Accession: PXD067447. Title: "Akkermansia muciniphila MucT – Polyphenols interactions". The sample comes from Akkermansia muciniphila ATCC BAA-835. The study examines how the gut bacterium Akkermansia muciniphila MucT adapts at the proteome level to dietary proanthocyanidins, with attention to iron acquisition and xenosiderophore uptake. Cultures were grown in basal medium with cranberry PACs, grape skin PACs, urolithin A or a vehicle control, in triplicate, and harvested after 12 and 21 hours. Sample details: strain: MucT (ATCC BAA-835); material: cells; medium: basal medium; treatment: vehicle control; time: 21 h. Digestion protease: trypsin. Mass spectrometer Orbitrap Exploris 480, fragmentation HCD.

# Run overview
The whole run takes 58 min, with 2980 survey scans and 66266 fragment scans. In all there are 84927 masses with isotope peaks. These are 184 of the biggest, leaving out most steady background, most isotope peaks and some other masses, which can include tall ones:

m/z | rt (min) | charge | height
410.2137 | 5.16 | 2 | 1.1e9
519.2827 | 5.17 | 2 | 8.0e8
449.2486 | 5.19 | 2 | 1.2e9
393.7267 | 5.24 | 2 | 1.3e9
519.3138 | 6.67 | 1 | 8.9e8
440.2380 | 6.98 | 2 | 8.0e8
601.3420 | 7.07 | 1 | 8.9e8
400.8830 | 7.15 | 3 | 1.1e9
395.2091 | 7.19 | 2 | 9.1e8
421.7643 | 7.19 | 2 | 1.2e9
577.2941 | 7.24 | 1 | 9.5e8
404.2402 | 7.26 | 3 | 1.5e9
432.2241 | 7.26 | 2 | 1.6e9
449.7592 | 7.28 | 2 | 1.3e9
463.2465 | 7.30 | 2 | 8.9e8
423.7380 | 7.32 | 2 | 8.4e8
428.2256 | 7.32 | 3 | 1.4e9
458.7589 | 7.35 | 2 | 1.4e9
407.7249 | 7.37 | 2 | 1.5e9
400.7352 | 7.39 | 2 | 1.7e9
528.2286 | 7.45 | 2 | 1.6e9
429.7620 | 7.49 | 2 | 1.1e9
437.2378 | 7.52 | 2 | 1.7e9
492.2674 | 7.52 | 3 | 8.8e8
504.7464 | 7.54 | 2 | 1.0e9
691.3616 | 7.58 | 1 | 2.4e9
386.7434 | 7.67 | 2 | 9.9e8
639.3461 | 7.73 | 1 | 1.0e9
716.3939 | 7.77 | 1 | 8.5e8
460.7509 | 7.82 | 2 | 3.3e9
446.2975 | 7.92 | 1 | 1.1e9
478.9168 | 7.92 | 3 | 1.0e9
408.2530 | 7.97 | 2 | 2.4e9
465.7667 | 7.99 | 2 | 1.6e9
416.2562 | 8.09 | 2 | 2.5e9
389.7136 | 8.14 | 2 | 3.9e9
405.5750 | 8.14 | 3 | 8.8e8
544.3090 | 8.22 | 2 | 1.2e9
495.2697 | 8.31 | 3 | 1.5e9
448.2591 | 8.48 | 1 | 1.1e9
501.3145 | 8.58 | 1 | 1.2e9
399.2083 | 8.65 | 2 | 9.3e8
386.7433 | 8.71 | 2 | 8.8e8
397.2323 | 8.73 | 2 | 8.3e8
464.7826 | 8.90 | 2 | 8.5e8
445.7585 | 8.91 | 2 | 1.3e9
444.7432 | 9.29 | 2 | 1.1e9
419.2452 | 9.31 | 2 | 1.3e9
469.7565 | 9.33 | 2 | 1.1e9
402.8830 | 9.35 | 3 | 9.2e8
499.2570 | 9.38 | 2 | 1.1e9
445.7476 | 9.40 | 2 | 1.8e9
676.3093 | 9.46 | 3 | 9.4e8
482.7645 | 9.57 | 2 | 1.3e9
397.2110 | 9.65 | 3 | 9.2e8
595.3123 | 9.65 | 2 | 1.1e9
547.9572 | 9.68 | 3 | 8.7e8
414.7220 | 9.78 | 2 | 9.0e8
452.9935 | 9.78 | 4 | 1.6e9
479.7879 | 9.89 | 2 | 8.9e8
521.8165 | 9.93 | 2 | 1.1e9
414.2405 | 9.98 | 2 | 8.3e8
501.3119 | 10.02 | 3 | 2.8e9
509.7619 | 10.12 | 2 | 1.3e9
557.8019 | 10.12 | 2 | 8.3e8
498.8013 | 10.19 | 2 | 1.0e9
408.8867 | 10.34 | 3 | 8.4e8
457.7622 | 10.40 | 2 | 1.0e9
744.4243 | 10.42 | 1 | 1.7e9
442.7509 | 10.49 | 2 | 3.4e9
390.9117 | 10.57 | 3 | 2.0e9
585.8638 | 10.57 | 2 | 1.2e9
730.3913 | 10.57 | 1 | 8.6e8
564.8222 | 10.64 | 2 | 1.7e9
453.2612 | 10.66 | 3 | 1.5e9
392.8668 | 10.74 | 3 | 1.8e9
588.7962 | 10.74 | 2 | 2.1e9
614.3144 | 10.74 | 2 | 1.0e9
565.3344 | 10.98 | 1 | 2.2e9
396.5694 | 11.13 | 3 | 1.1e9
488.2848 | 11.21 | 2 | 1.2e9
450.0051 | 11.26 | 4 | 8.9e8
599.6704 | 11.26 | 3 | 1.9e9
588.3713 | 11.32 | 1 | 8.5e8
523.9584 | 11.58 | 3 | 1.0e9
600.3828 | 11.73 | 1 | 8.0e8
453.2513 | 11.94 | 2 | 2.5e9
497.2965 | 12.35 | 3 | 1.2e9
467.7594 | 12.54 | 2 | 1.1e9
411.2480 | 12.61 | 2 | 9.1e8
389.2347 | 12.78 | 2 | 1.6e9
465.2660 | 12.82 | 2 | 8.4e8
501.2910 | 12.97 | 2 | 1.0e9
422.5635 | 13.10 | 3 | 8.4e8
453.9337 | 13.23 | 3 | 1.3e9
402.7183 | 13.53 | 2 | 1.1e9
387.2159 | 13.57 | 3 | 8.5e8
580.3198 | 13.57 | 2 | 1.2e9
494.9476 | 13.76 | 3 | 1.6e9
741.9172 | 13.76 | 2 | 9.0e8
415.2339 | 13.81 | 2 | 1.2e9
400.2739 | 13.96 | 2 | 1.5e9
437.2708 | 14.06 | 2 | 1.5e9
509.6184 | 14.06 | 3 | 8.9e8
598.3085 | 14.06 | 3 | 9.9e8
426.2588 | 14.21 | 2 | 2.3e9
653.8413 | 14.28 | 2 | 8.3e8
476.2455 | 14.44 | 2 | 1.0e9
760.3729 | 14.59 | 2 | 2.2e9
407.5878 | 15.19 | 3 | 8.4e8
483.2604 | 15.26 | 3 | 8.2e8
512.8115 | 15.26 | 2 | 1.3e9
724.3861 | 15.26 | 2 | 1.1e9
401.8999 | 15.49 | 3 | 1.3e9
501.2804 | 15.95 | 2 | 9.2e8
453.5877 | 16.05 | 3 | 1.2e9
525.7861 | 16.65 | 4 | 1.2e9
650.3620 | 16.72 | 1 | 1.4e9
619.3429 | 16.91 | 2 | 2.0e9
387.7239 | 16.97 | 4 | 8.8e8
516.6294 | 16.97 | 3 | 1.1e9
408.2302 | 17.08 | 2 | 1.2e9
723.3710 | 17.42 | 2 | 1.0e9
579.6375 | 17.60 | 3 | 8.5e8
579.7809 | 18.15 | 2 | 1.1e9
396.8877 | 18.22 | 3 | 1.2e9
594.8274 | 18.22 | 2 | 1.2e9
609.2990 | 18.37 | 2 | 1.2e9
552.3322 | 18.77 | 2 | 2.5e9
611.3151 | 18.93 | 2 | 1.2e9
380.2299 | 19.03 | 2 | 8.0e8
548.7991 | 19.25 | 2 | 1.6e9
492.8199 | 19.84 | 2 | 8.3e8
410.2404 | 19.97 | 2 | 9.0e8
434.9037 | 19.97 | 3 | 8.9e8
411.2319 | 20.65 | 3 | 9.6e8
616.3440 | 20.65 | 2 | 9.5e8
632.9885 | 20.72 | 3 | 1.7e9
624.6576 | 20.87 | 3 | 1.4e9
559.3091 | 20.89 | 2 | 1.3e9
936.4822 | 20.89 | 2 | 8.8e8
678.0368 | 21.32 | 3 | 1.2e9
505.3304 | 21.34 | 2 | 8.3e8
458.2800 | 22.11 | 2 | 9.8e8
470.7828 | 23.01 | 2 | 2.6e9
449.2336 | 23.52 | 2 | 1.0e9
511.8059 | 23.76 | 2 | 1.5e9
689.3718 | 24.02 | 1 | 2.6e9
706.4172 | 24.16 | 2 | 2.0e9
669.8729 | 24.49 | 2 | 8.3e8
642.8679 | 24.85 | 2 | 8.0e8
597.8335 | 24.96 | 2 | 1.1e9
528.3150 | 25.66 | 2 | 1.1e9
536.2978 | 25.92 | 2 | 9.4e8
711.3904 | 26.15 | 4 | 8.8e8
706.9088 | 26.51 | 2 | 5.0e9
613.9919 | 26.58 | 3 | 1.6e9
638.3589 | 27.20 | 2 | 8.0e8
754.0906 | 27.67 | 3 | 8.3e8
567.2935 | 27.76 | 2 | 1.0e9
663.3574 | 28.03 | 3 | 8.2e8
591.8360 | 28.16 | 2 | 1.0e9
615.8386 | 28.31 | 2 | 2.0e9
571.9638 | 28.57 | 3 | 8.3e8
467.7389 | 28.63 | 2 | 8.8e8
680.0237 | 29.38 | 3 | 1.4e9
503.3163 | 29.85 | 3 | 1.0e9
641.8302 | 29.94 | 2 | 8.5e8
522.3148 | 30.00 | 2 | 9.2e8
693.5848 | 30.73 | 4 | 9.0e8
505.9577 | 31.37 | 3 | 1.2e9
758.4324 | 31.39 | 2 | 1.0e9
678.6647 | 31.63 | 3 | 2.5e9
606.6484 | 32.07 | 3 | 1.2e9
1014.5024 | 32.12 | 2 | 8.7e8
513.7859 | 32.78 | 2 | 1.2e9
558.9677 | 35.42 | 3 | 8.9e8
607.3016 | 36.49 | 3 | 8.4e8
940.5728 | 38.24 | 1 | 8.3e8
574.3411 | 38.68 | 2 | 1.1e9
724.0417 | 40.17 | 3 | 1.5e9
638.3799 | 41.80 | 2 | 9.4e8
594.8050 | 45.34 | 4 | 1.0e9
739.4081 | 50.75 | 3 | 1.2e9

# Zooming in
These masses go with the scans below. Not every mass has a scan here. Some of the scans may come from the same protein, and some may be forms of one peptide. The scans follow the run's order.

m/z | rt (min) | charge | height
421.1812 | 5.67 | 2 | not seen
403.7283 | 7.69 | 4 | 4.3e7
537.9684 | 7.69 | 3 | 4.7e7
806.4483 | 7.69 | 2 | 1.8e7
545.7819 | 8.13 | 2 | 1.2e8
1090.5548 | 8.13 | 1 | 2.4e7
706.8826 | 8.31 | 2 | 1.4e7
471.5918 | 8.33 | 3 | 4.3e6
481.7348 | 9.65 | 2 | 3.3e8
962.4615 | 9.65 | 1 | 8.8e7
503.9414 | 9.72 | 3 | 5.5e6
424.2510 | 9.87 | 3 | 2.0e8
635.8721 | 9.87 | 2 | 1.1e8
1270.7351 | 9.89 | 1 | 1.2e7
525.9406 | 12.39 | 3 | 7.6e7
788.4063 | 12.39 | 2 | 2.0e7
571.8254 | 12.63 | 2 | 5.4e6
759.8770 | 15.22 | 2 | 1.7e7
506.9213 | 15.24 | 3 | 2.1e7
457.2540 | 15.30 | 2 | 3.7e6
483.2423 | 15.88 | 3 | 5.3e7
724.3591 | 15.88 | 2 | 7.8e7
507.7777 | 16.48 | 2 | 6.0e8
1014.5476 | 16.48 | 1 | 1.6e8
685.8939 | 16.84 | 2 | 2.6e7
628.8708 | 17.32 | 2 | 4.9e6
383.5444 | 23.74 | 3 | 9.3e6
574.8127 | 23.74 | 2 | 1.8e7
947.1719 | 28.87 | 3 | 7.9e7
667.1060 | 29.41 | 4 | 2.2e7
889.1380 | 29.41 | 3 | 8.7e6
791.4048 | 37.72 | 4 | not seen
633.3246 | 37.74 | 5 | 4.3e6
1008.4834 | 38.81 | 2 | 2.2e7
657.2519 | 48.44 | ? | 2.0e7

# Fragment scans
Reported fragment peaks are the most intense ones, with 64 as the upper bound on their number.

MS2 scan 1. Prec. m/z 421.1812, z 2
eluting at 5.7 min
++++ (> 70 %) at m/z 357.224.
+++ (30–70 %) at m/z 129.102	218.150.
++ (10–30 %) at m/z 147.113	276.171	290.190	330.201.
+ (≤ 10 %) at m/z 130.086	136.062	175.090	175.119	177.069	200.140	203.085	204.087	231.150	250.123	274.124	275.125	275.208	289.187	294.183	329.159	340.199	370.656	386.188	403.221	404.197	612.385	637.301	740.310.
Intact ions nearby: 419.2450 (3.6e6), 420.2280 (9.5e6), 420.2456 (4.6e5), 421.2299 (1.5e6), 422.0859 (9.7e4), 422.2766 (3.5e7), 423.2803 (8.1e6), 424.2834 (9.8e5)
Interpreted peaks:
  147.113 y1 +K
  250.123 y2 +C
  637.301 y6
  740.310 y7 +C
  370.656 y7^2
  129.102 y1-H2O
  130.086 y1-NH3
  177.069 a2
Assignment: TCGKSDCK
Estimated probability: 75%
Other candidates: none

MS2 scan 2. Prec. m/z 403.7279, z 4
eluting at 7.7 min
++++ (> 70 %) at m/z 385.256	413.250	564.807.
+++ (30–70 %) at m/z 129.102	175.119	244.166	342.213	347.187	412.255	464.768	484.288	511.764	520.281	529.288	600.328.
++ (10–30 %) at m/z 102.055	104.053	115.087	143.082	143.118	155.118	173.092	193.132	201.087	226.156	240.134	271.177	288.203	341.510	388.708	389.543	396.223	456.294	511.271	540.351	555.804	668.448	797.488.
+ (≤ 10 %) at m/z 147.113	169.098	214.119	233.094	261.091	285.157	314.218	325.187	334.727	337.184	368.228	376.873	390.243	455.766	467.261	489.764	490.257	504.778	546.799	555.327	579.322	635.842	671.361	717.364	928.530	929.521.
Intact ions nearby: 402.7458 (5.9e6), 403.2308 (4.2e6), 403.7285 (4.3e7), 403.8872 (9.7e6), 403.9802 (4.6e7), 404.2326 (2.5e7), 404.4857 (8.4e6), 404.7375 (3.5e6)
Interpreted peaks:
  147.113 y1 +K
  244.166 y2 +P
  412.255 y4 +PA
  540.351 y5 +K
  668.448 y6 +K
  334.727 y6^2
  797.488 y7 +E
  928.530 y8 +M
  464.768 y8^2
  529.288 y9^2 +E
  564.807 y10^2 +A
  376.873 y10^3
  600.328 y11^2 +A
  635.842 y12^2 +A
  671.361 y13^2 +A
  271.177 b3 +KAA
  342.213 b4 +A
  413.250 b5 +A
  484.288 b6 +A
  555.327 b7 +A
  129.102 y1-H2O
  226.156 y2-H2O
  390.243 y7-H2O^2
  455.766 y8-H2O^2
  520.281 y9-H2O^2
  555.804 y10-H2O^2
  325.187 b4-NH3
  396.223 b5-NH3
  467.261 b6-NH3
  314.218 a4
  385.256 a5
  456.294 a6
  115.087 int. AA-CO
  143.082 int. AA
  169.098 int. PA
  173.092 int. AE-CO
  201.087 int. AE
  214.119 int. AAA
  233.094 int. EM-CO
  261.091 int. EM
  285.157 int. AAAA
  102.055 imm. E
  104.053 imm. M
Assignment: KAAAAAAEMEKKPAPK
Estimated probability: 99%
Other candidates: none

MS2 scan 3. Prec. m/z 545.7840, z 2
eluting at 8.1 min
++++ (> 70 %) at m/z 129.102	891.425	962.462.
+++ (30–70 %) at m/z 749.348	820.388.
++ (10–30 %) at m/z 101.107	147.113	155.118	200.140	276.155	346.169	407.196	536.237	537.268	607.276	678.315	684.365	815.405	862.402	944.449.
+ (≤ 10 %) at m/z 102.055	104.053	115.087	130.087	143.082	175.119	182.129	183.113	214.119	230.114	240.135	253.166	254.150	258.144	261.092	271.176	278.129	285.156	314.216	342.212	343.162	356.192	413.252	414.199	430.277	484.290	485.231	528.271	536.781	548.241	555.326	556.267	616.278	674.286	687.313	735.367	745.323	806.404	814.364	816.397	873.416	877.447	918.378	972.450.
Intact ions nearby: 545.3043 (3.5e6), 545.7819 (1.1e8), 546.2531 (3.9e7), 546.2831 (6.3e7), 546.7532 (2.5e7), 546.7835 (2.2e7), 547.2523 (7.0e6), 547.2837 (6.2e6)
Relative to scan 2, this peptide measures about 521.33 Da lighter. Recurring here: that scan's b3, b4, b5, b6, b7 and y1. Shifted by that mass: scan 2's y7 to 276.155 (y2 here), y8 to 407.196 (y3 here).
Interpreted peaks:
  147.113 y1 +K
  276.155 y2 +E
  407.196 y3 +M
  536.237 y4 +E
  607.276 y5 +A
  678.315 y6 +A
  749.348 y7 +A
  820.388 y8 +A
  891.425 y9 +A
  962.462 y10 +A
  200.140 b2 +KA
  271.176 b3 +A
  342.212 b4 +A
  413.252 b5 +A
  484.290 b6 +A
  555.326 b7 +A
  684.365 b8 +E
  815.405 b9 +M
  944.449 b10 +E
  129.102 y1-H2O
  130.087 y1-NH3
  258.144 y2-H2O
  873.416 y9-H2O
  182.129 b2-H2O
  183.113 b2-NH3
  253.166 b3-H2O
  254.150 b3-NH3
  101.107 a1
  536.781 precursor-H2O^2
  537.268 precursor-NH3^2
  115.087 int. AA-CO
  143.082 int. AA
  214.119 int. AAA
  261.092 int. EM
  285.156 int. AAAA
  343.162 int. AAAE
  102.055 imm. E
  104.053 imm. M
Assignment: KAAAAAAEMEK
Estimated probability: 99%
Other candidates: none

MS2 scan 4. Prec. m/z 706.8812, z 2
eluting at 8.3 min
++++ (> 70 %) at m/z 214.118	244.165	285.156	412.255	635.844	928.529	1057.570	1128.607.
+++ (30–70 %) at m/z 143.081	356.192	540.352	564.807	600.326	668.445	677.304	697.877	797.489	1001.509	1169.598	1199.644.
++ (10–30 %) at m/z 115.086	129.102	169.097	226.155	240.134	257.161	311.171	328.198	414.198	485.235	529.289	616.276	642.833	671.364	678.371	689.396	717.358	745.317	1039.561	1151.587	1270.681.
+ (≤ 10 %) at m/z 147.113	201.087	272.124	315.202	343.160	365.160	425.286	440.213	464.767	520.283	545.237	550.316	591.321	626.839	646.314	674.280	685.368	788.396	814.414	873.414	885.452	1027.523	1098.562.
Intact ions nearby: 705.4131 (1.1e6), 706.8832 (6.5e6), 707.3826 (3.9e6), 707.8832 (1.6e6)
Relative to scan 2, this peptide measures about 199.13 Da lighter. The peaks in common include scan 2's y7, y8, y8^2, y9^2, y10^2, y11^2, y12^2 and y13^2. Shifted by that mass: scan 2's b4 to 143.081 (b2 here), b5 to 214.118 (b3 here), b6 to 285.156 (b4 here), b7 to 356.192 (b5 here).
Interpreted peaks:
  147.113 y1 +K
  244.165 y2 +P
  315.202 y3 +A
  412.255 y4 +P
  540.352 y5 +K
  668.445 y6 +K
  797.489 y7 +E
  928.529 y8 +M
  464.767 y8^2
  1057.570 y9 +E
  529.289 y9^2
  1128.607 y10 +A
  564.807 y10^2
  1199.644 y11 +A
  600.326 y11^2
  1270.681 y12 +A
  635.844 y12^2
  671.364 y13^2 +A
  143.081 b2 +AA
  214.118 b3 +A
  285.156 b4 +A
  356.192 b5 +A
  485.235 b6 +E
  616.276 b7 +M
  745.317 b8 +E
  873.414 b9 +K
  1001.509 b10 +K
  1098.562 b11 +P
  1169.598 b12 +A
  129.102 y1-H2O
  226.155 y2-H2O
  1039.561 y9-H2O
  520.283 y9-H2O^2
  591.321 y11-H2O^2
  626.839 y12-H2O^2
  1151.587 b12-H2O
  115.086 a2
  257.161 a4
  328.198 a5
  697.877 precursor-H2O^2
  169.097 int. PA
  201.087 int. AE
  272.124 int. AAE
  343.160 int. AAAE
  425.286 int. KKPA
Assignment: AAAAAEMEKKPAPK
Estimated probability: 99%
Other candidates: none

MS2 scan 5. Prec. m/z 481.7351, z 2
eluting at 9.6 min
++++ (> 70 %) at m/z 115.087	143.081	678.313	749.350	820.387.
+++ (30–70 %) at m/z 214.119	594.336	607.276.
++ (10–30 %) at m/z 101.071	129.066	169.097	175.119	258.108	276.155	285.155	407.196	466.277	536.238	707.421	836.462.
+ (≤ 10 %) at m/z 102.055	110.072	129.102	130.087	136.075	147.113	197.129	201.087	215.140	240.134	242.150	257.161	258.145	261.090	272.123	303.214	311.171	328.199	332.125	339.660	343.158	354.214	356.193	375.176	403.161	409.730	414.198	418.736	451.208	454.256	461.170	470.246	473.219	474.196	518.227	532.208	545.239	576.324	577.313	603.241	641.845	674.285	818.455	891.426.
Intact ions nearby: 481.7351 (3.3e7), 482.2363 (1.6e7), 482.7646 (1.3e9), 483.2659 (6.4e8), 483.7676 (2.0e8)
Relative to scan 3, this peptide measures about 128.10 Da lighter. Recurring here: scan 3's y2, y3, y4, y5, y6, y7, y8 and y9. Moved by the same mass: that scan's b3 to 143.081 (b2 here), b4 to 214.119 (b3 here), b5 to 285.155 (b4 here), b6 to 356.193 (b5 here).
Interpreted peaks:
  147.113 y1 +K
  276.155 y2 +E
  407.196 y3 +M
  536.238 y4 +E
  607.276 y5 +A
  678.313 y6 +A
  339.660 y6^2
  749.350 y7 +A
  375.176 y7^2
  820.387 y8 +A
  891.426 y9 +A
  143.081 b2 +AA
  214.119 b3 +A
  285.155 b4 +A
  356.193 b5 +A
  129.102 y1-H2O
  130.087 y1-NH3
  258.145 y2-H2O
  518.227 y4-H2O
  115.087 a2
  257.161 a4
  328.199 a5
  473.219 precursor-NH3^2
  201.087 int. AE
  261.090 int. EM
  272.123 int. AAE
  332.125 int. AEM
  403.161 int. AAEM
  461.170 int. AEME
  102.055 imm. E
Assignment: AAAAAAEMEK
Estimated probability: 99%
Other candidates: none

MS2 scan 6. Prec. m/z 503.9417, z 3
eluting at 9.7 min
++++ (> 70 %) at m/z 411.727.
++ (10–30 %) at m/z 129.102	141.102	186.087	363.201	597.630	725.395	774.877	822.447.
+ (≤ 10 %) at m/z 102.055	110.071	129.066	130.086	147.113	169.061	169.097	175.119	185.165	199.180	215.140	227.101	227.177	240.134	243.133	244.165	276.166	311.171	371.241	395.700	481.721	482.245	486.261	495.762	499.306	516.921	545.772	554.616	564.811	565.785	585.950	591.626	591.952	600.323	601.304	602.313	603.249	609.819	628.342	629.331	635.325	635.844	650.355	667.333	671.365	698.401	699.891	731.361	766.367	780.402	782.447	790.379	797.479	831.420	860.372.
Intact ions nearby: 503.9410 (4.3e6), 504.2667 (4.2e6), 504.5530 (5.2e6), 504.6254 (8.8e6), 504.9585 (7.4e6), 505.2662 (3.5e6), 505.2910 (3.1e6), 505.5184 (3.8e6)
Interpreted peaks:
  147.113 y1 +K
  244.165 y2 +P
  564.811 y10^2
  600.323 y11^2 +A
  635.844 y12^2 +A
  671.365 y13^2 +A
  169.097 b2 +(+26)-AA
  240.134 b3 +A
  311.171 b4 +A
  129.102 y1-H2O
  130.086 y1-NH3
  141.102 a2
  102.055 imm. E
Assignment: (+26)-AAAAAAEMEKKPAPK
Estimated probability: 35%
Other candidates: none

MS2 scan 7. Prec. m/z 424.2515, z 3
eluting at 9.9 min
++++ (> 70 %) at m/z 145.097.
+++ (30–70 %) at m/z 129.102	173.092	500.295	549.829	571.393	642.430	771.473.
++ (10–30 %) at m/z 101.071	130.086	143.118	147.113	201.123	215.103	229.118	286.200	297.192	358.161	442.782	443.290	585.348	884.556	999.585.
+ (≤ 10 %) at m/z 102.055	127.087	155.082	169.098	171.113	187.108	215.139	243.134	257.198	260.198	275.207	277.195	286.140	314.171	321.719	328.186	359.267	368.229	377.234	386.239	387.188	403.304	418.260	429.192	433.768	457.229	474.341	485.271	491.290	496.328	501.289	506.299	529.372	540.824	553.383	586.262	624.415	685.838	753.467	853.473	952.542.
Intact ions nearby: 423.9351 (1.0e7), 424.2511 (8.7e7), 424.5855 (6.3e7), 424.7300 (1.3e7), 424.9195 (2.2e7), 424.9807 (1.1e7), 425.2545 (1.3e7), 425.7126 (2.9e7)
Interpreted peaks:
  147.113 y1 +K
  275.207 y2 +K
  403.304 y3 +K
  474.341 y4 +A
  571.393 y5 +P
  286.200 y5^2
  642.430 y6 +A
  321.719 y6^2
  771.473 y7 +E
  386.239 y7^2
  884.556 y8 +L
  442.782 y8^2
  999.585 y9 +D
  500.295 y9^2
  549.829 y10^2 +V
  585.348 y11^2 +A
  173.092 b2 +TA
  387.188 b4 +VD
  129.102 y1-H2O
  130.086 y1-NH3
  257.198 y2-H2O
  753.467 y7-H2O
  377.234 y7-H2O^2
  491.290 y9-H2O^2
  540.824 y10-H2O^2
  155.082 b2-H2O
  145.097 a2
  143.118 int. AV-CO
  169.098 int. AP
  171.113 int. AV
  187.108 int. VD-CO
  201.123 int. DL-CO
  215.103 int. VD
  215.139 int. LE-CO
  229.118 int. DL
  243.134 int. LE
  286.140 int. AVD
  297.192 int. PAK
  314.171 int. LEA
  328.186 int. VDL
  358.161 int. DLE
  368.229 int. APAK
  457.229 int. VDLE
  102.055 imm. E
Assignment: TAVDLEAPAKKK
Estimated probability: 99%
Other candidates: none

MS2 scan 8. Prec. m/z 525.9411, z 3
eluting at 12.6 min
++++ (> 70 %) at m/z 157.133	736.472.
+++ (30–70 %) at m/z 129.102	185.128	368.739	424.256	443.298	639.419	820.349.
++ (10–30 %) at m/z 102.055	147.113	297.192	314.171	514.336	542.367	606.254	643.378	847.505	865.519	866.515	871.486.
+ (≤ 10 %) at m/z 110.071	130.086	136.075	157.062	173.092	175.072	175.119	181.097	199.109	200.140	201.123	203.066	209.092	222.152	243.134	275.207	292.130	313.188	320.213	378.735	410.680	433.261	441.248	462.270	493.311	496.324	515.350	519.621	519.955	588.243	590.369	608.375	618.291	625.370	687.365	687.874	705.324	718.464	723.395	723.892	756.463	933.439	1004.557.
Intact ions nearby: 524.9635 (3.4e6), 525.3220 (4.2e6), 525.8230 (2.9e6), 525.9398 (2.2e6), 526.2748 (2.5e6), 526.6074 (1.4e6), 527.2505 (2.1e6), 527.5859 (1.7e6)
Interpreted peaks:
  147.113 y1 +K
  275.207 y2 +K
  443.298 y4 +PA
  222.152 y4^2
  514.336 y5 +A
  643.378 y6 +E
  756.463 y7 +L
  378.735 y7^2
  871.486 y8 +D
  203.066 b2 +SD
  606.254 b6
  705.324 b7 +V
  820.349 b8 +D
  410.680 b8^2
  933.439 b9 +L
  129.102 y1-H2O
  130.086 y1-NH3
  625.370 y6-H2O
  313.188 y6-H2O^2
  588.243 b6-H2O
  175.072 a2
  297.192 int. PAK
  102.055 imm. E
Assignment: SDCKTAVDLEAPAKK
Estimated probability: 99%
Other candidates: none
Probably co-isolated: AIEPPPGIKK [z=2] - b2 185.128, b3 314.171, y5 542.367, y6 639.419, y7 736.472, y8 865.519

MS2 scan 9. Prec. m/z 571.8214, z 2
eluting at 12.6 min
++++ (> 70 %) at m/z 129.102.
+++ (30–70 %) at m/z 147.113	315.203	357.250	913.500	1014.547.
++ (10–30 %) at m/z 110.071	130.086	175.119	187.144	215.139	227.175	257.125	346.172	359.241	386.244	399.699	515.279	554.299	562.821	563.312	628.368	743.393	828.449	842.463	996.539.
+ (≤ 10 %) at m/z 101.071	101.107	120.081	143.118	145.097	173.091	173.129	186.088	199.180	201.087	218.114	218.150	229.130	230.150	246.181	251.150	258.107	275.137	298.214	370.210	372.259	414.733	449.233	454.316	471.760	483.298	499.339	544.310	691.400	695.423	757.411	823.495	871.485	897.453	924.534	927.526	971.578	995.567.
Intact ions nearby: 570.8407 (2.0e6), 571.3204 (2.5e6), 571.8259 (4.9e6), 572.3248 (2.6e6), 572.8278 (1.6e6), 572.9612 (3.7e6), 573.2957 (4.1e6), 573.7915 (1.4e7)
Interpreted peaks:
  147.113 y1 +K
  218.150 y2 +A
  315.203 y3 +P
  386.244 y4 +A
  743.393 y7 +DLE
  842.463 y8 +V
  913.500 y9 +A
  1014.547 y10 +T
  230.150 b2 +KT
  515.279 b5 +AVD
  628.368 b6 +L
  757.411 b7 +E
  828.449 b8 +A
  996.539 b10 +PA
  129.102 y1-H2O
  130.086 y1-NH3
  101.107 a1
  562.821 precursor-H2O^2
  563.312 precursor-NH3^2
  145.097 int. TA-CO
  173.091 int. TA
  201.087 int. EA
Assignment: KTAVDLEAPAK
Estimated probability: 90%
Other candidates: none

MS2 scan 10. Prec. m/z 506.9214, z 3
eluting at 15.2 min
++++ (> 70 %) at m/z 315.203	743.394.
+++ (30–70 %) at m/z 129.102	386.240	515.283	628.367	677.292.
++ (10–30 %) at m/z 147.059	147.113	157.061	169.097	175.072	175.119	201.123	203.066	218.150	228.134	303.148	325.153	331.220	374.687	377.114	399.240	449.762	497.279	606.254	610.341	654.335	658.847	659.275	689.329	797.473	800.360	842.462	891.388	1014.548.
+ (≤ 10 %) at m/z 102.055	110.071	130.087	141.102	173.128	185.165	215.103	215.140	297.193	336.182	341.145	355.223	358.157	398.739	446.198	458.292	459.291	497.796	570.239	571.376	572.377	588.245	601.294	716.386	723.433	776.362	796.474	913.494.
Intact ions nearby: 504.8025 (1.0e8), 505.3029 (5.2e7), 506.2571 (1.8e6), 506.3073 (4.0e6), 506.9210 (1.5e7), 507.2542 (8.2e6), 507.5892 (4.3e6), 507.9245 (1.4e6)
Compared with scan 8, this peptide measures about 57.06 Da lighter. The peaks in common include scan 8's b2 and y1. Shifted by that mass: scan 8's y2 to 218.150, y4 to 386.240.
Interpreted peaks:
  147.113 y1 +K
  218.150 y2 +A
  315.203 y3 +P
  386.240 y4 +A
  515.283 y5 +E
  628.367 y6 +L
  743.394 y7 +D
  842.462 y8 +V
  913.494 y9 +A
  1014.548 y10 +T
  658.847 y12^2 +C(pam)K
  203.066 b2 +SD
  377.114 b3 +C(pam)
  606.254 b5 +KT
  677.292 b6 +A
  776.362 b7 +V
  891.388 b8 +D
  446.198 b8^2
  129.102 y1-H2O
  130.087 y1-NH3
  201.123 y2-NH3
  297.193 y3-H2O
  588.245 b5-H2O
  175.072 a2
  141.102 int. AP-CO
  169.097 int. AP
  215.103 int. VD
  303.148 int. C(pam)K
  102.055 imm. E
Assignment: SDC(pam)KTAVDLEAPAK
Estimated probability: 90%
Other candidates: none

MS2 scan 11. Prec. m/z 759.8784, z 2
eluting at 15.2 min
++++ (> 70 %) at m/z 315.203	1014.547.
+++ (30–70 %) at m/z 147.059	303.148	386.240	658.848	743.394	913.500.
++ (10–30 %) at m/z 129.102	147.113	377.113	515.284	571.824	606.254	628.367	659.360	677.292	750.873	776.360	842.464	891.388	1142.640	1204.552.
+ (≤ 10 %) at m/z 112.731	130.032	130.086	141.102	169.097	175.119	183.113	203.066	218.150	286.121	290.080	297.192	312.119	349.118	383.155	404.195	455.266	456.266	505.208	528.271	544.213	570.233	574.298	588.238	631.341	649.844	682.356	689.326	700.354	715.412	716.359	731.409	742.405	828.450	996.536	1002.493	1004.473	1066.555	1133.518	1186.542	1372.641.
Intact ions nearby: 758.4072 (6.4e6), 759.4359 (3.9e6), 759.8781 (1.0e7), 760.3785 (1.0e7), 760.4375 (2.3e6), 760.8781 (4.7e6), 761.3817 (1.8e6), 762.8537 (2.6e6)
The same neutral mass as scan 10, in a different charge state and at about the same time. Shared peaks include that scan's y4, y5, y6, y7, y8, y9, y10 and y12^2.
Interpreted peaks:
  147.113 y1 +K
  218.150 y2 +A
  315.203 y3 +P
  386.240 y4 +A
  515.284 y5 +E
  628.367 y6 +L
  743.394 y7 +D
  842.464 y8 +V
  913.500 y9 +A
  1014.547 y10 +T
  1142.640 y11 +K
  571.824 y11^2
  658.848 y12^2 +C(pam)
  716.359 y13^2 +D
  203.066 b2 +SD
  377.113 b3 +C(pam)
  505.208 b4 +K
  606.254 b5 +T
  677.292 b6 +A
  776.360 b7 +V
  891.388 b8 +D
  1004.473 b9 +L
  1133.518 b10 +E
  1204.552 b11 +A
  1372.641 b13 +PA
  129.102 y1-H2O
  130.086 y1-NH3
  297.192 y3-H2O
  996.536 y10-H2O
  649.844 y12-H2O^2
  1186.542 b11-H2O
  349.118 a3
  750.873 precursor-H2O^2
  141.102 int. AP-CO
  169.097 int. AP
  290.080 int. DC(pam)
  303.148 int. C(pam)K
  404.195 int. C(pam)KT
Assignment: SDC(pam)KTAVDLEAPAK
Estimated probability: 90%
Other candidates: none

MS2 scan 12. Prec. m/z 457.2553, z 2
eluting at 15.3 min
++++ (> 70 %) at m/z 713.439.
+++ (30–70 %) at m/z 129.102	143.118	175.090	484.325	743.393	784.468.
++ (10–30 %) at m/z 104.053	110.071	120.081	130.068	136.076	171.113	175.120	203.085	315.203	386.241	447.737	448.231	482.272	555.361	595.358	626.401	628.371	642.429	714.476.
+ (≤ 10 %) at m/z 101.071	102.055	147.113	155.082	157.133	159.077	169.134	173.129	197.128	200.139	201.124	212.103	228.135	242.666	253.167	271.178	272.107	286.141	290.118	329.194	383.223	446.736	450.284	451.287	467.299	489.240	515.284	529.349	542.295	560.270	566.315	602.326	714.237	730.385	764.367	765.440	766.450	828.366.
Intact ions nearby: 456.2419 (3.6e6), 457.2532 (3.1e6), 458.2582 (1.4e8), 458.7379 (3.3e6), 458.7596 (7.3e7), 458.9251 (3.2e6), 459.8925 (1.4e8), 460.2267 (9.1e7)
Against scan 9, this peptide measures about 229.13 Da lighter. Recurring here: that scan's y1, y3, y4 and y7. Shifted by that mass: that scan's b5 to 286.141 (b3 here).
Interpreted peaks:
  147.113 y1 +K
  315.203 y3 +PA
  386.241 y4 +A
  515.284 y5 +E
  628.371 y6 +L
  743.393 y7 +D
  171.113 b2 +AV
  286.141 b3 +D
  129.102 y1-H2O
  200.139 y2-H2O
  201.124 y2-NH3
  143.118 a2
  102.055 imm. E
Assignment: AVDLEAPAK
Estimated probability: 99%
Other candidates: none

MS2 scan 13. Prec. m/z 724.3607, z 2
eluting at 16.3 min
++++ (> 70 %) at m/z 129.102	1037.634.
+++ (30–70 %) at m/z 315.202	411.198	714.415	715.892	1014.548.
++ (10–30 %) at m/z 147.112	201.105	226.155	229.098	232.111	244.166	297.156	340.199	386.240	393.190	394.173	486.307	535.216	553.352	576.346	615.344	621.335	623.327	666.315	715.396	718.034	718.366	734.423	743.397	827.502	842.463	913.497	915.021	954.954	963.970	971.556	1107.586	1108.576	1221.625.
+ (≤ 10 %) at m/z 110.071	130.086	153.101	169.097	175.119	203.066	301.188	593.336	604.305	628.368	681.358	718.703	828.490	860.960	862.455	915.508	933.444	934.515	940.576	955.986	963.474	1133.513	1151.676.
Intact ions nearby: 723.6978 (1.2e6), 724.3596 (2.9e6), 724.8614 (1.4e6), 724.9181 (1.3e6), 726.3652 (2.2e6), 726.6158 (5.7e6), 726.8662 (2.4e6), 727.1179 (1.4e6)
Against scan 11, the neutral mass is about 71.04 Da lighter. The peaks in common include that scan's y1, y3, y4, y6, y7, y8, y9 and y10. Moved by the same mass, divided by the ion's charge: scan 11's b5 to 535.216, b9 to 933.444, b11 to 1133.513, y12^2 to 623.327.
Interpreted peaks:
  147.112 y1 +K
  315.202 y3 +PA
  386.240 y4 +A
  628.368 y6 +LE
  743.397 y7 +D
  842.463 y8 +V
  913.497 y9 +A
  1014.548 y10 +T
  623.327 y12^2 +CK
  203.066 b2 +SD
  535.216 b5 +CKT
  933.444 b9
  1133.513 b11 +EA
  129.102 y1-H2O
  130.086 y1-NH3
  301.188 int. KTA
Assignment: SDCKTAVDLEAPAK
Estimated probability: 99%
Other candidates: none

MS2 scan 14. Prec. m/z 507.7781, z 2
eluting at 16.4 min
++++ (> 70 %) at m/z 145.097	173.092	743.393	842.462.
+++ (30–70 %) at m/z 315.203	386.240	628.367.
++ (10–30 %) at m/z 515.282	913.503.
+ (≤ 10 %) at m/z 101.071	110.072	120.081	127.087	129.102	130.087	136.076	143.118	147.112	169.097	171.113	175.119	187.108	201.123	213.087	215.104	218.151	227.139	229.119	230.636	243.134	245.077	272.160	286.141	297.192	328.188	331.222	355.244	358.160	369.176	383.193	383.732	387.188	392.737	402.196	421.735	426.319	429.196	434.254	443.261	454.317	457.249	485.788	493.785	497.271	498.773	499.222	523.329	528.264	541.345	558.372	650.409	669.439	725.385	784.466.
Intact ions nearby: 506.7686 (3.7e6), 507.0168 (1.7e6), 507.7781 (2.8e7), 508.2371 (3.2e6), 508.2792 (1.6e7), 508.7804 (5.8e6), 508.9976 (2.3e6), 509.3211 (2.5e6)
Relative to scan 12, the neutral mass is about 101.05 Da heavier. The peaks in common include that scan's y1, y3, y4, y5, y6 and y7. Shifted by that mass: scan 12's b2 to 272.160 (b3 here), b3 to 387.188 (b4 here).
Interpreted peaks:
  147.112 y1 +K
  218.151 y2 +A
  315.203 y3 +P
  386.240 y4 +A
  515.282 y5 +E
  628.367 y6 +L
  743.393 y7 +D
  842.462 y8 +V
  421.735 y8^2
  913.503 y9 +A
  457.249 y9^2
  173.092 b2 +TA
  272.160 b3 +V
  387.188 b4 +D
  129.102 y1-H2O
  130.087 y1-NH3
  201.123 y2-NH3
  297.192 y3-H2O
  497.271 y5-H2O
  725.385 y7-H2O
  369.176 b4-H2O
  145.097 a2
  498.773 precursor-H2O^2
  143.118 int. AV-CO
  169.097 int. AP
  171.113 int. AV
  187.108 int. VD-CO
  215.104 int. VD
  229.119 int. DL
  243.134 int. LE
  286.141 int. AVD
  328.188 int. VDL
  358.160 int. DLE
  429.196 int. DLEA
Assignment: TAVDLEAPAK
Estimated probability: 99%
Other candidates: none

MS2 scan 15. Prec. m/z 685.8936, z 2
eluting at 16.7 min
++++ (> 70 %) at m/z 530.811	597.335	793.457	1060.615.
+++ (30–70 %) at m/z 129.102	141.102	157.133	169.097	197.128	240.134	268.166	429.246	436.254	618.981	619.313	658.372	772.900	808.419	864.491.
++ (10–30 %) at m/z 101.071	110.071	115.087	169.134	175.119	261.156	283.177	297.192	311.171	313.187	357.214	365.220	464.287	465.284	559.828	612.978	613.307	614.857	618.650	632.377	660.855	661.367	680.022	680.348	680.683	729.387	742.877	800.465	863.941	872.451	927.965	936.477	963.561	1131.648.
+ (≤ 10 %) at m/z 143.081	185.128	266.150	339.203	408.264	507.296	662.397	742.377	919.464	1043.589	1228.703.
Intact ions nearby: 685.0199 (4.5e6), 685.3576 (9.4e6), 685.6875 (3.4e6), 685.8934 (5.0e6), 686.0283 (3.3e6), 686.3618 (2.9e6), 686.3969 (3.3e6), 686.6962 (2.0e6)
Interpreted peaks:
  261.156 y2 +KN
  429.246 y4 +PA
  597.335 y6 +PA
  793.457 y8 +PV
  864.491 y9 +A
  963.561 y10 +V
  1060.615 y11 +P
  530.811 y11^2
  1131.648 y12 +A
  1228.703 y13 +P
  614.857 y13^2
  143.081 b2 +AA
  240.134 b3 +P
  311.171 b4 +A
  507.296 b6 +PV
  1043.589 y11-NH3
  115.087 a2
  283.177 a4
  266.150 int. PAP
  268.166 int. APV
  297.192 int. PAK
  339.203 int. APVA
  365.220 int. PAPV
  436.254 int. PAPVA
  464.287 int. PVAPV
  465.284 int. PAPAK
Assignment: AAPAPVAPVPAPAKN
Estimated probability: 99%
Other candidates: none

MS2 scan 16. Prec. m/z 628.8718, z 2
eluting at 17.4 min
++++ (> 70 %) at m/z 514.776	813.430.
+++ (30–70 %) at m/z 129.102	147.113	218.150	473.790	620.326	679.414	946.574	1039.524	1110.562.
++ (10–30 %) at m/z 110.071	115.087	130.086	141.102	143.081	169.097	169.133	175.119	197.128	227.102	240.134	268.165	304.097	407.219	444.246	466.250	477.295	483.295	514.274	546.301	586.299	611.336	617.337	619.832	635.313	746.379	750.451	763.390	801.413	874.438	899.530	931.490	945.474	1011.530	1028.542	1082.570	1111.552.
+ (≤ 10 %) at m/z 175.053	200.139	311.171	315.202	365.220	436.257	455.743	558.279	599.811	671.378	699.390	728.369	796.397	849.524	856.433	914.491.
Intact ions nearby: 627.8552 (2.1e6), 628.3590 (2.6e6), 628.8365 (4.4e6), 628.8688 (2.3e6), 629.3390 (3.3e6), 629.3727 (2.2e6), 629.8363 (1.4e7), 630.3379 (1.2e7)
Against scan 15, the neutral mass is about 114.04 Da lighter. Recurring here: scan 15's b2, b3 and b4. Shifted by that mass: that scan's y2 to 147.113 (y1 here), y4 to 315.202 (y3 here), y6 to 483.295 (y5 here), y8 to 679.414 (y7 here), y9 to 750.451 (y8 here).
Interpreted peaks:
  147.113 y1 +K
  218.150 y2 +A
  315.202 y3 +P
  483.295 y5 +PA
  679.414 y7 +PV
  750.451 y8 +A
  849.524 y9 +V
  946.574 y10 +P
  473.790 y10^2
  143.081 b2 +AA
  240.134 b3 +P
  311.171 b4 +A
  129.102 y1-H2O
  130.086 y1-NH3
  200.139 y2-H2O
  115.087 a2
  268.165 int. APV
  365.220 int. PAPV
  436.257 int. PAPVA
Assignment: AAPAPVAPVPAPAK
Estimated probability: 99%
Other candidates: none

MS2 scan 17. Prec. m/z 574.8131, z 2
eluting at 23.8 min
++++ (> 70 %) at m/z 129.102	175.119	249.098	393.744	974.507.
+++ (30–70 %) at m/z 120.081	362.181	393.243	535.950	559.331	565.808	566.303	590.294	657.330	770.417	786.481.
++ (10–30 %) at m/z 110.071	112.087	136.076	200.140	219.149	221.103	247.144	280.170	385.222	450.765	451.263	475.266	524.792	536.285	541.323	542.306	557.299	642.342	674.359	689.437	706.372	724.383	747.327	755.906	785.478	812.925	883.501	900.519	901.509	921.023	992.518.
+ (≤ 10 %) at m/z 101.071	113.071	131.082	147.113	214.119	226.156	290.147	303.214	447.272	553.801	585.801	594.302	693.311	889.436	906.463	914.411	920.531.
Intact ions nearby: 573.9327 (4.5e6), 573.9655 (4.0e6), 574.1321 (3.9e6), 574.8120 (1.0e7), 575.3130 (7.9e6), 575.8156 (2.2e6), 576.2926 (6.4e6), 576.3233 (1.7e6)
Interpreted peaks:
  175.119 y1 +R
  290.147 y2 +D
  559.331 y4 +LR
  280.170 y4^2
  674.359 y5 +D
  900.519 y7 +LL
  450.765 y7^2
  249.098 b2 +(pyro)-QH
  362.181 b3 +L
  475.266 b4 +L
  590.294 b5 +D
  974.507 b8 +LRD
  541.323 y4-H2O
  542.306 y4-NH3
  657.330 y5-NH3
  770.417 y6-NH3
  385.222 y6-H2O^2
  883.501 y7-NH3
  221.103 a2
  447.272 a4
  565.808 precursor-H2O^2
  566.303 precursor-NH3^2
  101.071 imm. Q
  110.071 imm. H
  112.087 imm. R-NH3
  451.263 y7^2 iso1
Assignment: (pyro)-QHLLDLRDR
Estimated probability: 99%
Other candidates: none

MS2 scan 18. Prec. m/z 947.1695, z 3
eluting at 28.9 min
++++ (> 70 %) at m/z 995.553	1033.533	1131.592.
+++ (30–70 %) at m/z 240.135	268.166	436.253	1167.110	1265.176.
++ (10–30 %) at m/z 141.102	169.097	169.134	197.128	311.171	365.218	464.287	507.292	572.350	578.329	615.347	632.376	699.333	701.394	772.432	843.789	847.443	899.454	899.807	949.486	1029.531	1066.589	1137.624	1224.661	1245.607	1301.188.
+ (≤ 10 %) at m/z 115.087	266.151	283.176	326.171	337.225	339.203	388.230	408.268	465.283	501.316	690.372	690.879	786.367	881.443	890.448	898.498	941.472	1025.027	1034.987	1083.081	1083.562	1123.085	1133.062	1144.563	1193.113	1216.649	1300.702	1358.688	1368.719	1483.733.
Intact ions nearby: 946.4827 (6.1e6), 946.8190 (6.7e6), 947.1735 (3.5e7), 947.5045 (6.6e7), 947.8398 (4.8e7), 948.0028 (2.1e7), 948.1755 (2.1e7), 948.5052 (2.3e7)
Compared with scan 15, the neutral mass is about 1468.71 Da heavier. Shared peaks include that scan's b3, b4 and b6. Moved by the same mass, divided by the ion's charge: that scan's y11^2 to 1265.176 (y25^2 here).
Interpreted peaks:
  388.230 y4
  501.316 y5 +I
  572.350 y6 +A
  701.394 y7 +E
  772.432 y8 +A
  1029.531 y10 +EQ
  1144.563 y11 +D
  1245.607 y12 +T
  1358.688 y13 +L
  949.486 y18^2
  1033.533 y20^2 +PA
  1083.081 y21^2 +V
  1131.592 y22^2 +P
  1167.110 y23^2 +A
  1216.649 y24^2 +V
  1265.176 y25^2 +P
  1300.702 y26^2 +A
  899.807 y27^3 +P
  240.135 b3 +AAP
  311.171 b4 +A
  507.292 b6 +PV
  578.329 b7 +A
  1025.027 y20-NH3^2
  1123.085 y22-NH3^2
  115.087 a2
  283.176 a4
  141.102 int. AP-CO
  169.097 int. AP
  169.134 int. PV-CO
  197.128 int. PV
  266.151 int. PAP
  268.166 int. APV
  339.203 int. APVA
  365.218 int. PAPV
  436.253 int. PAPVA
  464.287 int. PVAPV
  465.283 int. PAPAK
Assignment: AAPAPVAPVPAPAKNELTDEQAEAIAAAR
Estimated probability: 98%
Other candidates: none
Probably co-isolated: ISPLDGSSAAPPSVPLETR [z=2] - y5 615.347, y8 898.498, b10 899.454, y9 995.553, y10 1066.589, y11 1137.624, y12 1224.661, y14 1368.719, y15 1483.733

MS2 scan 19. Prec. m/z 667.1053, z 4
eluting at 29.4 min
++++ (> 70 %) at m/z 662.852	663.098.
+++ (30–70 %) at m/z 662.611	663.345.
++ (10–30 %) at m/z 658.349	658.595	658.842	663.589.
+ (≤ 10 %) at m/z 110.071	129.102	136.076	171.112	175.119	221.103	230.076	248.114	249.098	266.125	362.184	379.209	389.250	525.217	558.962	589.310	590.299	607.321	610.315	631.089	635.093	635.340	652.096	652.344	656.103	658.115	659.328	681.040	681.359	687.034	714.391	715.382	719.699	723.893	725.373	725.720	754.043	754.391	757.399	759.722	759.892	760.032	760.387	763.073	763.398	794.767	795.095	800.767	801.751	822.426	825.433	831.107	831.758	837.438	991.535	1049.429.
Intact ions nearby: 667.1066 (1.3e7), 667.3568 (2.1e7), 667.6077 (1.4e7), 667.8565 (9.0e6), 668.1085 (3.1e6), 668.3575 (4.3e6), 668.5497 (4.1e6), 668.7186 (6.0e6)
Interpreted peaks:
  175.119 y1 +R
  389.250 y3 +TL
  610.315 y11^2
  759.892 y14^2 +ALD
  558.962 y15^3 +R
  687.034 y18^3 +LRD
  725.373 y19^3 +D
  763.073 y20^3 +L
  800.767 y21^3 +L
  635.093 y22^4 +H
  266.125 b2 +QH
  379.209 b3 +L
  607.321 b5 +LD
  991.535 b8 +LRD
  723.893 b12^2
  759.722 b20^3
  831.107 b22^3 +TL
  714.391 y6-NH3
  248.114 b2-H2O
  249.098 b2-NH3
  362.184 b3-NH3
  589.310 b5-H2O
  590.299 b5-NH3
  715.382 b12-NH3^2
  837.438 b14-H2O^2
  662.611 precursor-H2O^4
  662.852 precursor-NH3^4
  171.112 int. VA
  230.076 int. DN
  110.071 imm. H
  635.340 y22^4 iso1
  663.098 precursor-NH3^4 iso1
  663.345 precursor-NH3^4 iso2
  760.387 y14^2 iso1
Assignment: QHLLDLRDRALDNMSGVARDTLR
Estimated probability: 90%
Other candidates: none

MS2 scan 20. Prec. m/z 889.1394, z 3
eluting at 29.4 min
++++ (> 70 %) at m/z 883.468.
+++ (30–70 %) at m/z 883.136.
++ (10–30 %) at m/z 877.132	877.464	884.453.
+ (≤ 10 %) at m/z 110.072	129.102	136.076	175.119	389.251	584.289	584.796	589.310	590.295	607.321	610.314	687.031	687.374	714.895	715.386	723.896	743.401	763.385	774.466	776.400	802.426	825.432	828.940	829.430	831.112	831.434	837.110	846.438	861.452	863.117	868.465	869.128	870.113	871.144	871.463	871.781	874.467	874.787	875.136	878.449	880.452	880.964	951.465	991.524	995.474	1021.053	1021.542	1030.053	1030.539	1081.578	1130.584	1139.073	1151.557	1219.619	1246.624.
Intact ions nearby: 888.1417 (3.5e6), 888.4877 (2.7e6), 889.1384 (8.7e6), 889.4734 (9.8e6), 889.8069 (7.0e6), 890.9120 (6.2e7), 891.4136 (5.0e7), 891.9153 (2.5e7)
Same neutral mass as scan 19, at another charge and at about the same time. Shared peaks include that scan's b5, b8, b12^2, y1, y3 and y11^2.
Interpreted peaks:
  175.119 y1 +R
  389.251 y3 +TL
  1219.619 y11
  610.314 y11^2
  1030.053 y18^2
  607.321 b5
  991.524 b8 +LRD
  723.896 b12^2
  846.438 b14^2 +NM
  1081.578 b19^2
  1139.073 b20^2 +D
  828.940 y15-H2O^2
  829.430 y15-NH3^2
  1021.053 y18-H2O^2
  1021.542 y18-NH3^2
  589.310 b5-H2O
  590.295 b5-NH3
  714.895 b12-H2O^2
  715.386 b12-NH3^2
  883.136 precursor-H2O^3
  883.468 precursor-NH3^3
  110.072 imm. H
Assignment: QHLLDLRDRALDNMSGVARDTLR
Estimated probability: 90%
Other candidates: none

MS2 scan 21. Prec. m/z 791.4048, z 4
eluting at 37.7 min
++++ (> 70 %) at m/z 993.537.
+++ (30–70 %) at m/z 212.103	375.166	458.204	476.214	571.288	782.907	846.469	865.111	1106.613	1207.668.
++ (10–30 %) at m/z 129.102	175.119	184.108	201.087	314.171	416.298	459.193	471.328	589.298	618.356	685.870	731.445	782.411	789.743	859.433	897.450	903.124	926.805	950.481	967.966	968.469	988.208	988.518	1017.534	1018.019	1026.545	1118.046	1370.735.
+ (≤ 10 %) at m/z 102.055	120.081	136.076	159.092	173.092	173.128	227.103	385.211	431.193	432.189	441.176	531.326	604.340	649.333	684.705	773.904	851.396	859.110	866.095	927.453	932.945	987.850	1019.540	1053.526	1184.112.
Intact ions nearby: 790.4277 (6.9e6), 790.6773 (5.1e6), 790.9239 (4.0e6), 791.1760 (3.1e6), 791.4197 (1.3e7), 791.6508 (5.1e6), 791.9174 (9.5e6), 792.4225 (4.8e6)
Interpreted peaks:
  175.119 y1 +R
  1026.545 y16^2
  684.705 y16^3
  1184.112 y18^2 +WE
  789.743 y18^3
  865.111 y20^3 +PE
  903.124 y21^3 +N
  926.805 y22^3 +A
  950.481 y23^3 +A
  201.087 b2 +AE
  314.171 b3 +L
  385.211 b4 +A
  782.411 y12-NH3^2
  649.333 b7-H2O
  173.092 a2
  102.055 imm. E
  120.081 imm. F
  159.092 imm. W
  782.907 y12-NH3^2 iso1
Assignment: AELAANPEWEPFVQMQRQHLLDLRDR
Estimated probability: 90%
Other candidates: none

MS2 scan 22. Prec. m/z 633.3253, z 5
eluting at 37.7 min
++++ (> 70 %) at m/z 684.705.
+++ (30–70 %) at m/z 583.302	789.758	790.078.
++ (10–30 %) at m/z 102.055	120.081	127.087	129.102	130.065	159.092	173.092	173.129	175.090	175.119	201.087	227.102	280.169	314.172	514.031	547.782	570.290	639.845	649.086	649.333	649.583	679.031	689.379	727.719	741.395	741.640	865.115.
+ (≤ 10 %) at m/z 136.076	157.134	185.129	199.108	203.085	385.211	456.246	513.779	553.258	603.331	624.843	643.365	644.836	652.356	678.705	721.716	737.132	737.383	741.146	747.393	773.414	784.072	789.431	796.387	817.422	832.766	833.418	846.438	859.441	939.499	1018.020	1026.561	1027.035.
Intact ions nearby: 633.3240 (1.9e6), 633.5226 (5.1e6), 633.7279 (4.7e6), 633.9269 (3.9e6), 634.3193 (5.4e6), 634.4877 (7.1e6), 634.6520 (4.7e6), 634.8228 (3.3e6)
Same neutral mass as scan 21, in a different charge state and at about the same time. Recurring here: scan 21's b2, b3, b4, y1, y16^2, y16^3, y18^3 and y20^3.
Interpreted peaks:
  175.119 y1 +R
  280.169 y4^2 +LRD
  603.331 y14^3
  652.356 y15^3 +F
  1026.561 y16^2 +P
  684.705 y16^3
  727.719 y17^3 +E
  789.758 y18^3 +W
  832.766 y19^3 +E
  865.115 y20^3 +P
  201.087 b2 +AE
  314.172 b3 +L
  385.211 b4 +A
  456.246 b5 +A
  570.290 b6 +N
  796.387 b8 +PE
  846.438 y13-NH3^2
  553.258 b6-NH3
  649.333 b7-H2O
  173.092 a2
  157.134 int. LA-CO
  185.129 int. LA
  199.108 int. PE-CO
  227.102 int. PE
  102.055 imm. E
  120.081 imm. F
  159.092 imm. W
Assignment: AELAANPEWEPFVQMQRQHLLDLRDR
Estimated probability: 99%
Other candidates: none

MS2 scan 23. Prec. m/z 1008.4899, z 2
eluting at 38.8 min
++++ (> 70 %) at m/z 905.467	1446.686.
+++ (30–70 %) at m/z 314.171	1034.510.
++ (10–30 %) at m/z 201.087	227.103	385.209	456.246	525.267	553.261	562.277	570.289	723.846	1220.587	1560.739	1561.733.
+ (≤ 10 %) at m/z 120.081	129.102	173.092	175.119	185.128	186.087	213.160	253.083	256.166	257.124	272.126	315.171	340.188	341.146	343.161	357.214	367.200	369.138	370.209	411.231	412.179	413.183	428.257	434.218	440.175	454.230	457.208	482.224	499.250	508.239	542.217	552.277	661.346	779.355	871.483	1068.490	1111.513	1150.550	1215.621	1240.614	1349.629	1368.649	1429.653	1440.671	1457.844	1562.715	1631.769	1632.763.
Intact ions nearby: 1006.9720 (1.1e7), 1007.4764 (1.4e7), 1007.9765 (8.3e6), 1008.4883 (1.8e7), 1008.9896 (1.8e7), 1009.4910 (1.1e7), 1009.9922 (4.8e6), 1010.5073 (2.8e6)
Against scan 21, this peptide measures about 1146.62 Da lighter. The peaks in common include scan 21's b2, b3, b4 and y1.
Interpreted peaks:
  175.119 y1 +R
  434.218 y3 +MQ
  562.277 y4 +Q
  661.346 y5 +V
  905.467 y7 +PF
  1034.510 y8 +E
  1220.587 y9 +W
  1349.629 y10 +E
  1446.686 y11 +P
  723.846 y11^2
  1560.739 y12 +N
  1631.769 y13 +A
  201.087 b2 +AE
  314.171 b3 +L
  385.209 b4 +A
  456.246 b5 +A
  570.289 b6 +N
  1111.513 b10
  1429.653 y11-NH3
  367.200 b4-H2O
  552.277 b6-H2O
  553.261 b6-NH3
  779.355 b8-NH3
  173.092 a2
  357.214 a4
  185.128 int. LA
  186.087 int. AN
  227.103 int. PE
  256.166 int. LAA
  257.124 int. AAN
  341.146 int. NPE
  370.209 int. LAAN
  413.183 int. PEW
  120.081 imm. F
  1561.733 y12 iso1
  1632.763 y13 iso1
Assignment: AELAANPEWEPFVQMQR
Estimated probability: 99%
Other candidates: none

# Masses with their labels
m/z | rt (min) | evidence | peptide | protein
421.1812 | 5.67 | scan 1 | TCGKSDCK (uncertain) | Molecular chaperone DnaK (A0AAX0WNB7), if the peptide is right
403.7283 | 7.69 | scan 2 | KAAAAAAEMEKKPAPK | Molecular chaperone DnaK (A0AAX0WNB7)
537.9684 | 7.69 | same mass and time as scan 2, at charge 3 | KAAAAAAEMEKKPAPK | Molecular chaperone DnaK (A0AAX0WNB7)
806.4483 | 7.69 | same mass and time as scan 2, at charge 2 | KAAAAAAEMEKKPAPK | Molecular chaperone DnaK (A0AAX0WNB7)
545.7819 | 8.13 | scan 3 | KAAAAAAEMEK | Molecular chaperone DnaK (A0AAX0WNB7)
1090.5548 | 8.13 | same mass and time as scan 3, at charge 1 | KAAAAAAEMEK | Molecular chaperone DnaK (A0AAX0WNB7)
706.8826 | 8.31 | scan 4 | AAAAAEMEKKPAPK | Molecular chaperone DnaK (A0AAX0WNB7)
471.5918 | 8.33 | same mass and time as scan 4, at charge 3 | AAAAAEMEKKPAPK | Molecular chaperone DnaK (A0AAX0WNB7)
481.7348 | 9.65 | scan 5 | AAAAAAEMEK | Molecular chaperone DnaK (A0AAX0WNB7)
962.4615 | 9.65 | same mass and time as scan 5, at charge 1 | AAAAAAEMEK | Molecular chaperone DnaK (A0AAX0WNB7)
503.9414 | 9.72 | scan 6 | (+26)-AAAAAAEMEKKPAPK (only a guess) | Molecular chaperone DnaK (A0AAX0WNB7), if the peptide is right
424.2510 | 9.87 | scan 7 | TAVDLEAPAKKK | Molecular chaperone DnaK (A0AAX0WNB7)
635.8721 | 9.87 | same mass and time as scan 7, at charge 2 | TAVDLEAPAKKK | Molecular chaperone DnaK (A0AAX0WNB7)
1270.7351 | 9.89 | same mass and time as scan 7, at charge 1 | TAVDLEAPAKKK | Molecular chaperone DnaK (A0AAX0WNB7)
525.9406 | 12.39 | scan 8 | SDCKTAVDLEAPAKK | Molecular chaperone DnaK (A0AAX0WNB7)
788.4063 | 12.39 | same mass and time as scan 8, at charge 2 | SDCKTAVDLEAPAKK | Molecular chaperone DnaK (A0AAX0WNB7)
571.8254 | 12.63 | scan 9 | KTAVDLEAPAK | Molecular chaperone DnaK (A0AAX0WNB7)
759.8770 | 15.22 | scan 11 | SDC(pam)KTAVDLEAPAK | Molecular chaperone DnaK (A0AAX0WNB7)
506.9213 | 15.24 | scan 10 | SDC(pam)KTAVDLEAPAK | Molecular chaperone DnaK (A0AAX0WNB7)
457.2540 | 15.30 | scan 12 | AVDLEAPAK | Molecular chaperone DnaK (A0AAX0WNB7)
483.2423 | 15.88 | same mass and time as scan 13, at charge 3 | SDCKTAVDLEAPAK | Molecular chaperone DnaK (A0AAX0WNB7)
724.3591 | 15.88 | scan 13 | SDCKTAVDLEAPAK | Molecular chaperone DnaK (A0AAX0WNB7)
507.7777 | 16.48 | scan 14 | TAVDLEAPAK | Molecular chaperone DnaK (A0AAX0WNB7)
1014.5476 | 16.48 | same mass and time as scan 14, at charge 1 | TAVDLEAPAK | Molecular chaperone DnaK (A0AAX0WNB7)
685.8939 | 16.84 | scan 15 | AAPAPVAPVPAPAKN | Molecular chaperone DnaK (A0AAX0WNB7)
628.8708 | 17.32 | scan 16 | AAPAPVAPVPAPAK | Molecular chaperone DnaK (A0AAX0WNB7)
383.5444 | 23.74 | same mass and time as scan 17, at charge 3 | (pyro)-QHLLDLRDR | Molecular chaperone DnaK (A0AAX0WNB7)
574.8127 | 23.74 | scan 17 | (pyro)-QHLLDLRDR | Molecular chaperone DnaK (A0AAX0WNB7)
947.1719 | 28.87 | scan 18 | AAPAPVAPVPAPAKNELTDEQAEAIAAAR | Molecular chaperone DnaK (A0AAX0WNB7)
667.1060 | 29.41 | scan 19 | QHLLDLRDRALDNMSGVARDTLR | Molecular chaperone DnaK (A0AAX0WNB7)
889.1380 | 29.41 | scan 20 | QHLLDLRDRALDNMSGVARDTLR | Molecular chaperone DnaK (A0AAX0WNB7)
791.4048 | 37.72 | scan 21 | AELAANPEWEPFVQMQRQHLLDLRDR | Molecular chaperone DnaK (A0AAX0WNB7)
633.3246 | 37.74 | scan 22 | AELAANPEWEPFVQMQRQHLLDLRDR | Molecular chaperone DnaK (A0AAX0WNB7)
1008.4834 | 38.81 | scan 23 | AELAANPEWEPFVQMQR | Molecular chaperone DnaK (A0AAX0WNB7)
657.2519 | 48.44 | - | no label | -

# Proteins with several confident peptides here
- Scans 2, 3, 4, 5, 7, 8, 9, 10, 11, 12, 13, 14, 15, 16, 17, 18, 19, 20, 21, 22 and 23: 17 peptides of Molecular chaperone DnaK (CXT95_01490, A0AAX0WNB7). These scans cover residues 27-42, 60-75 and 85-153 of its 274 residues. Scans 1 and 6 may belong here too.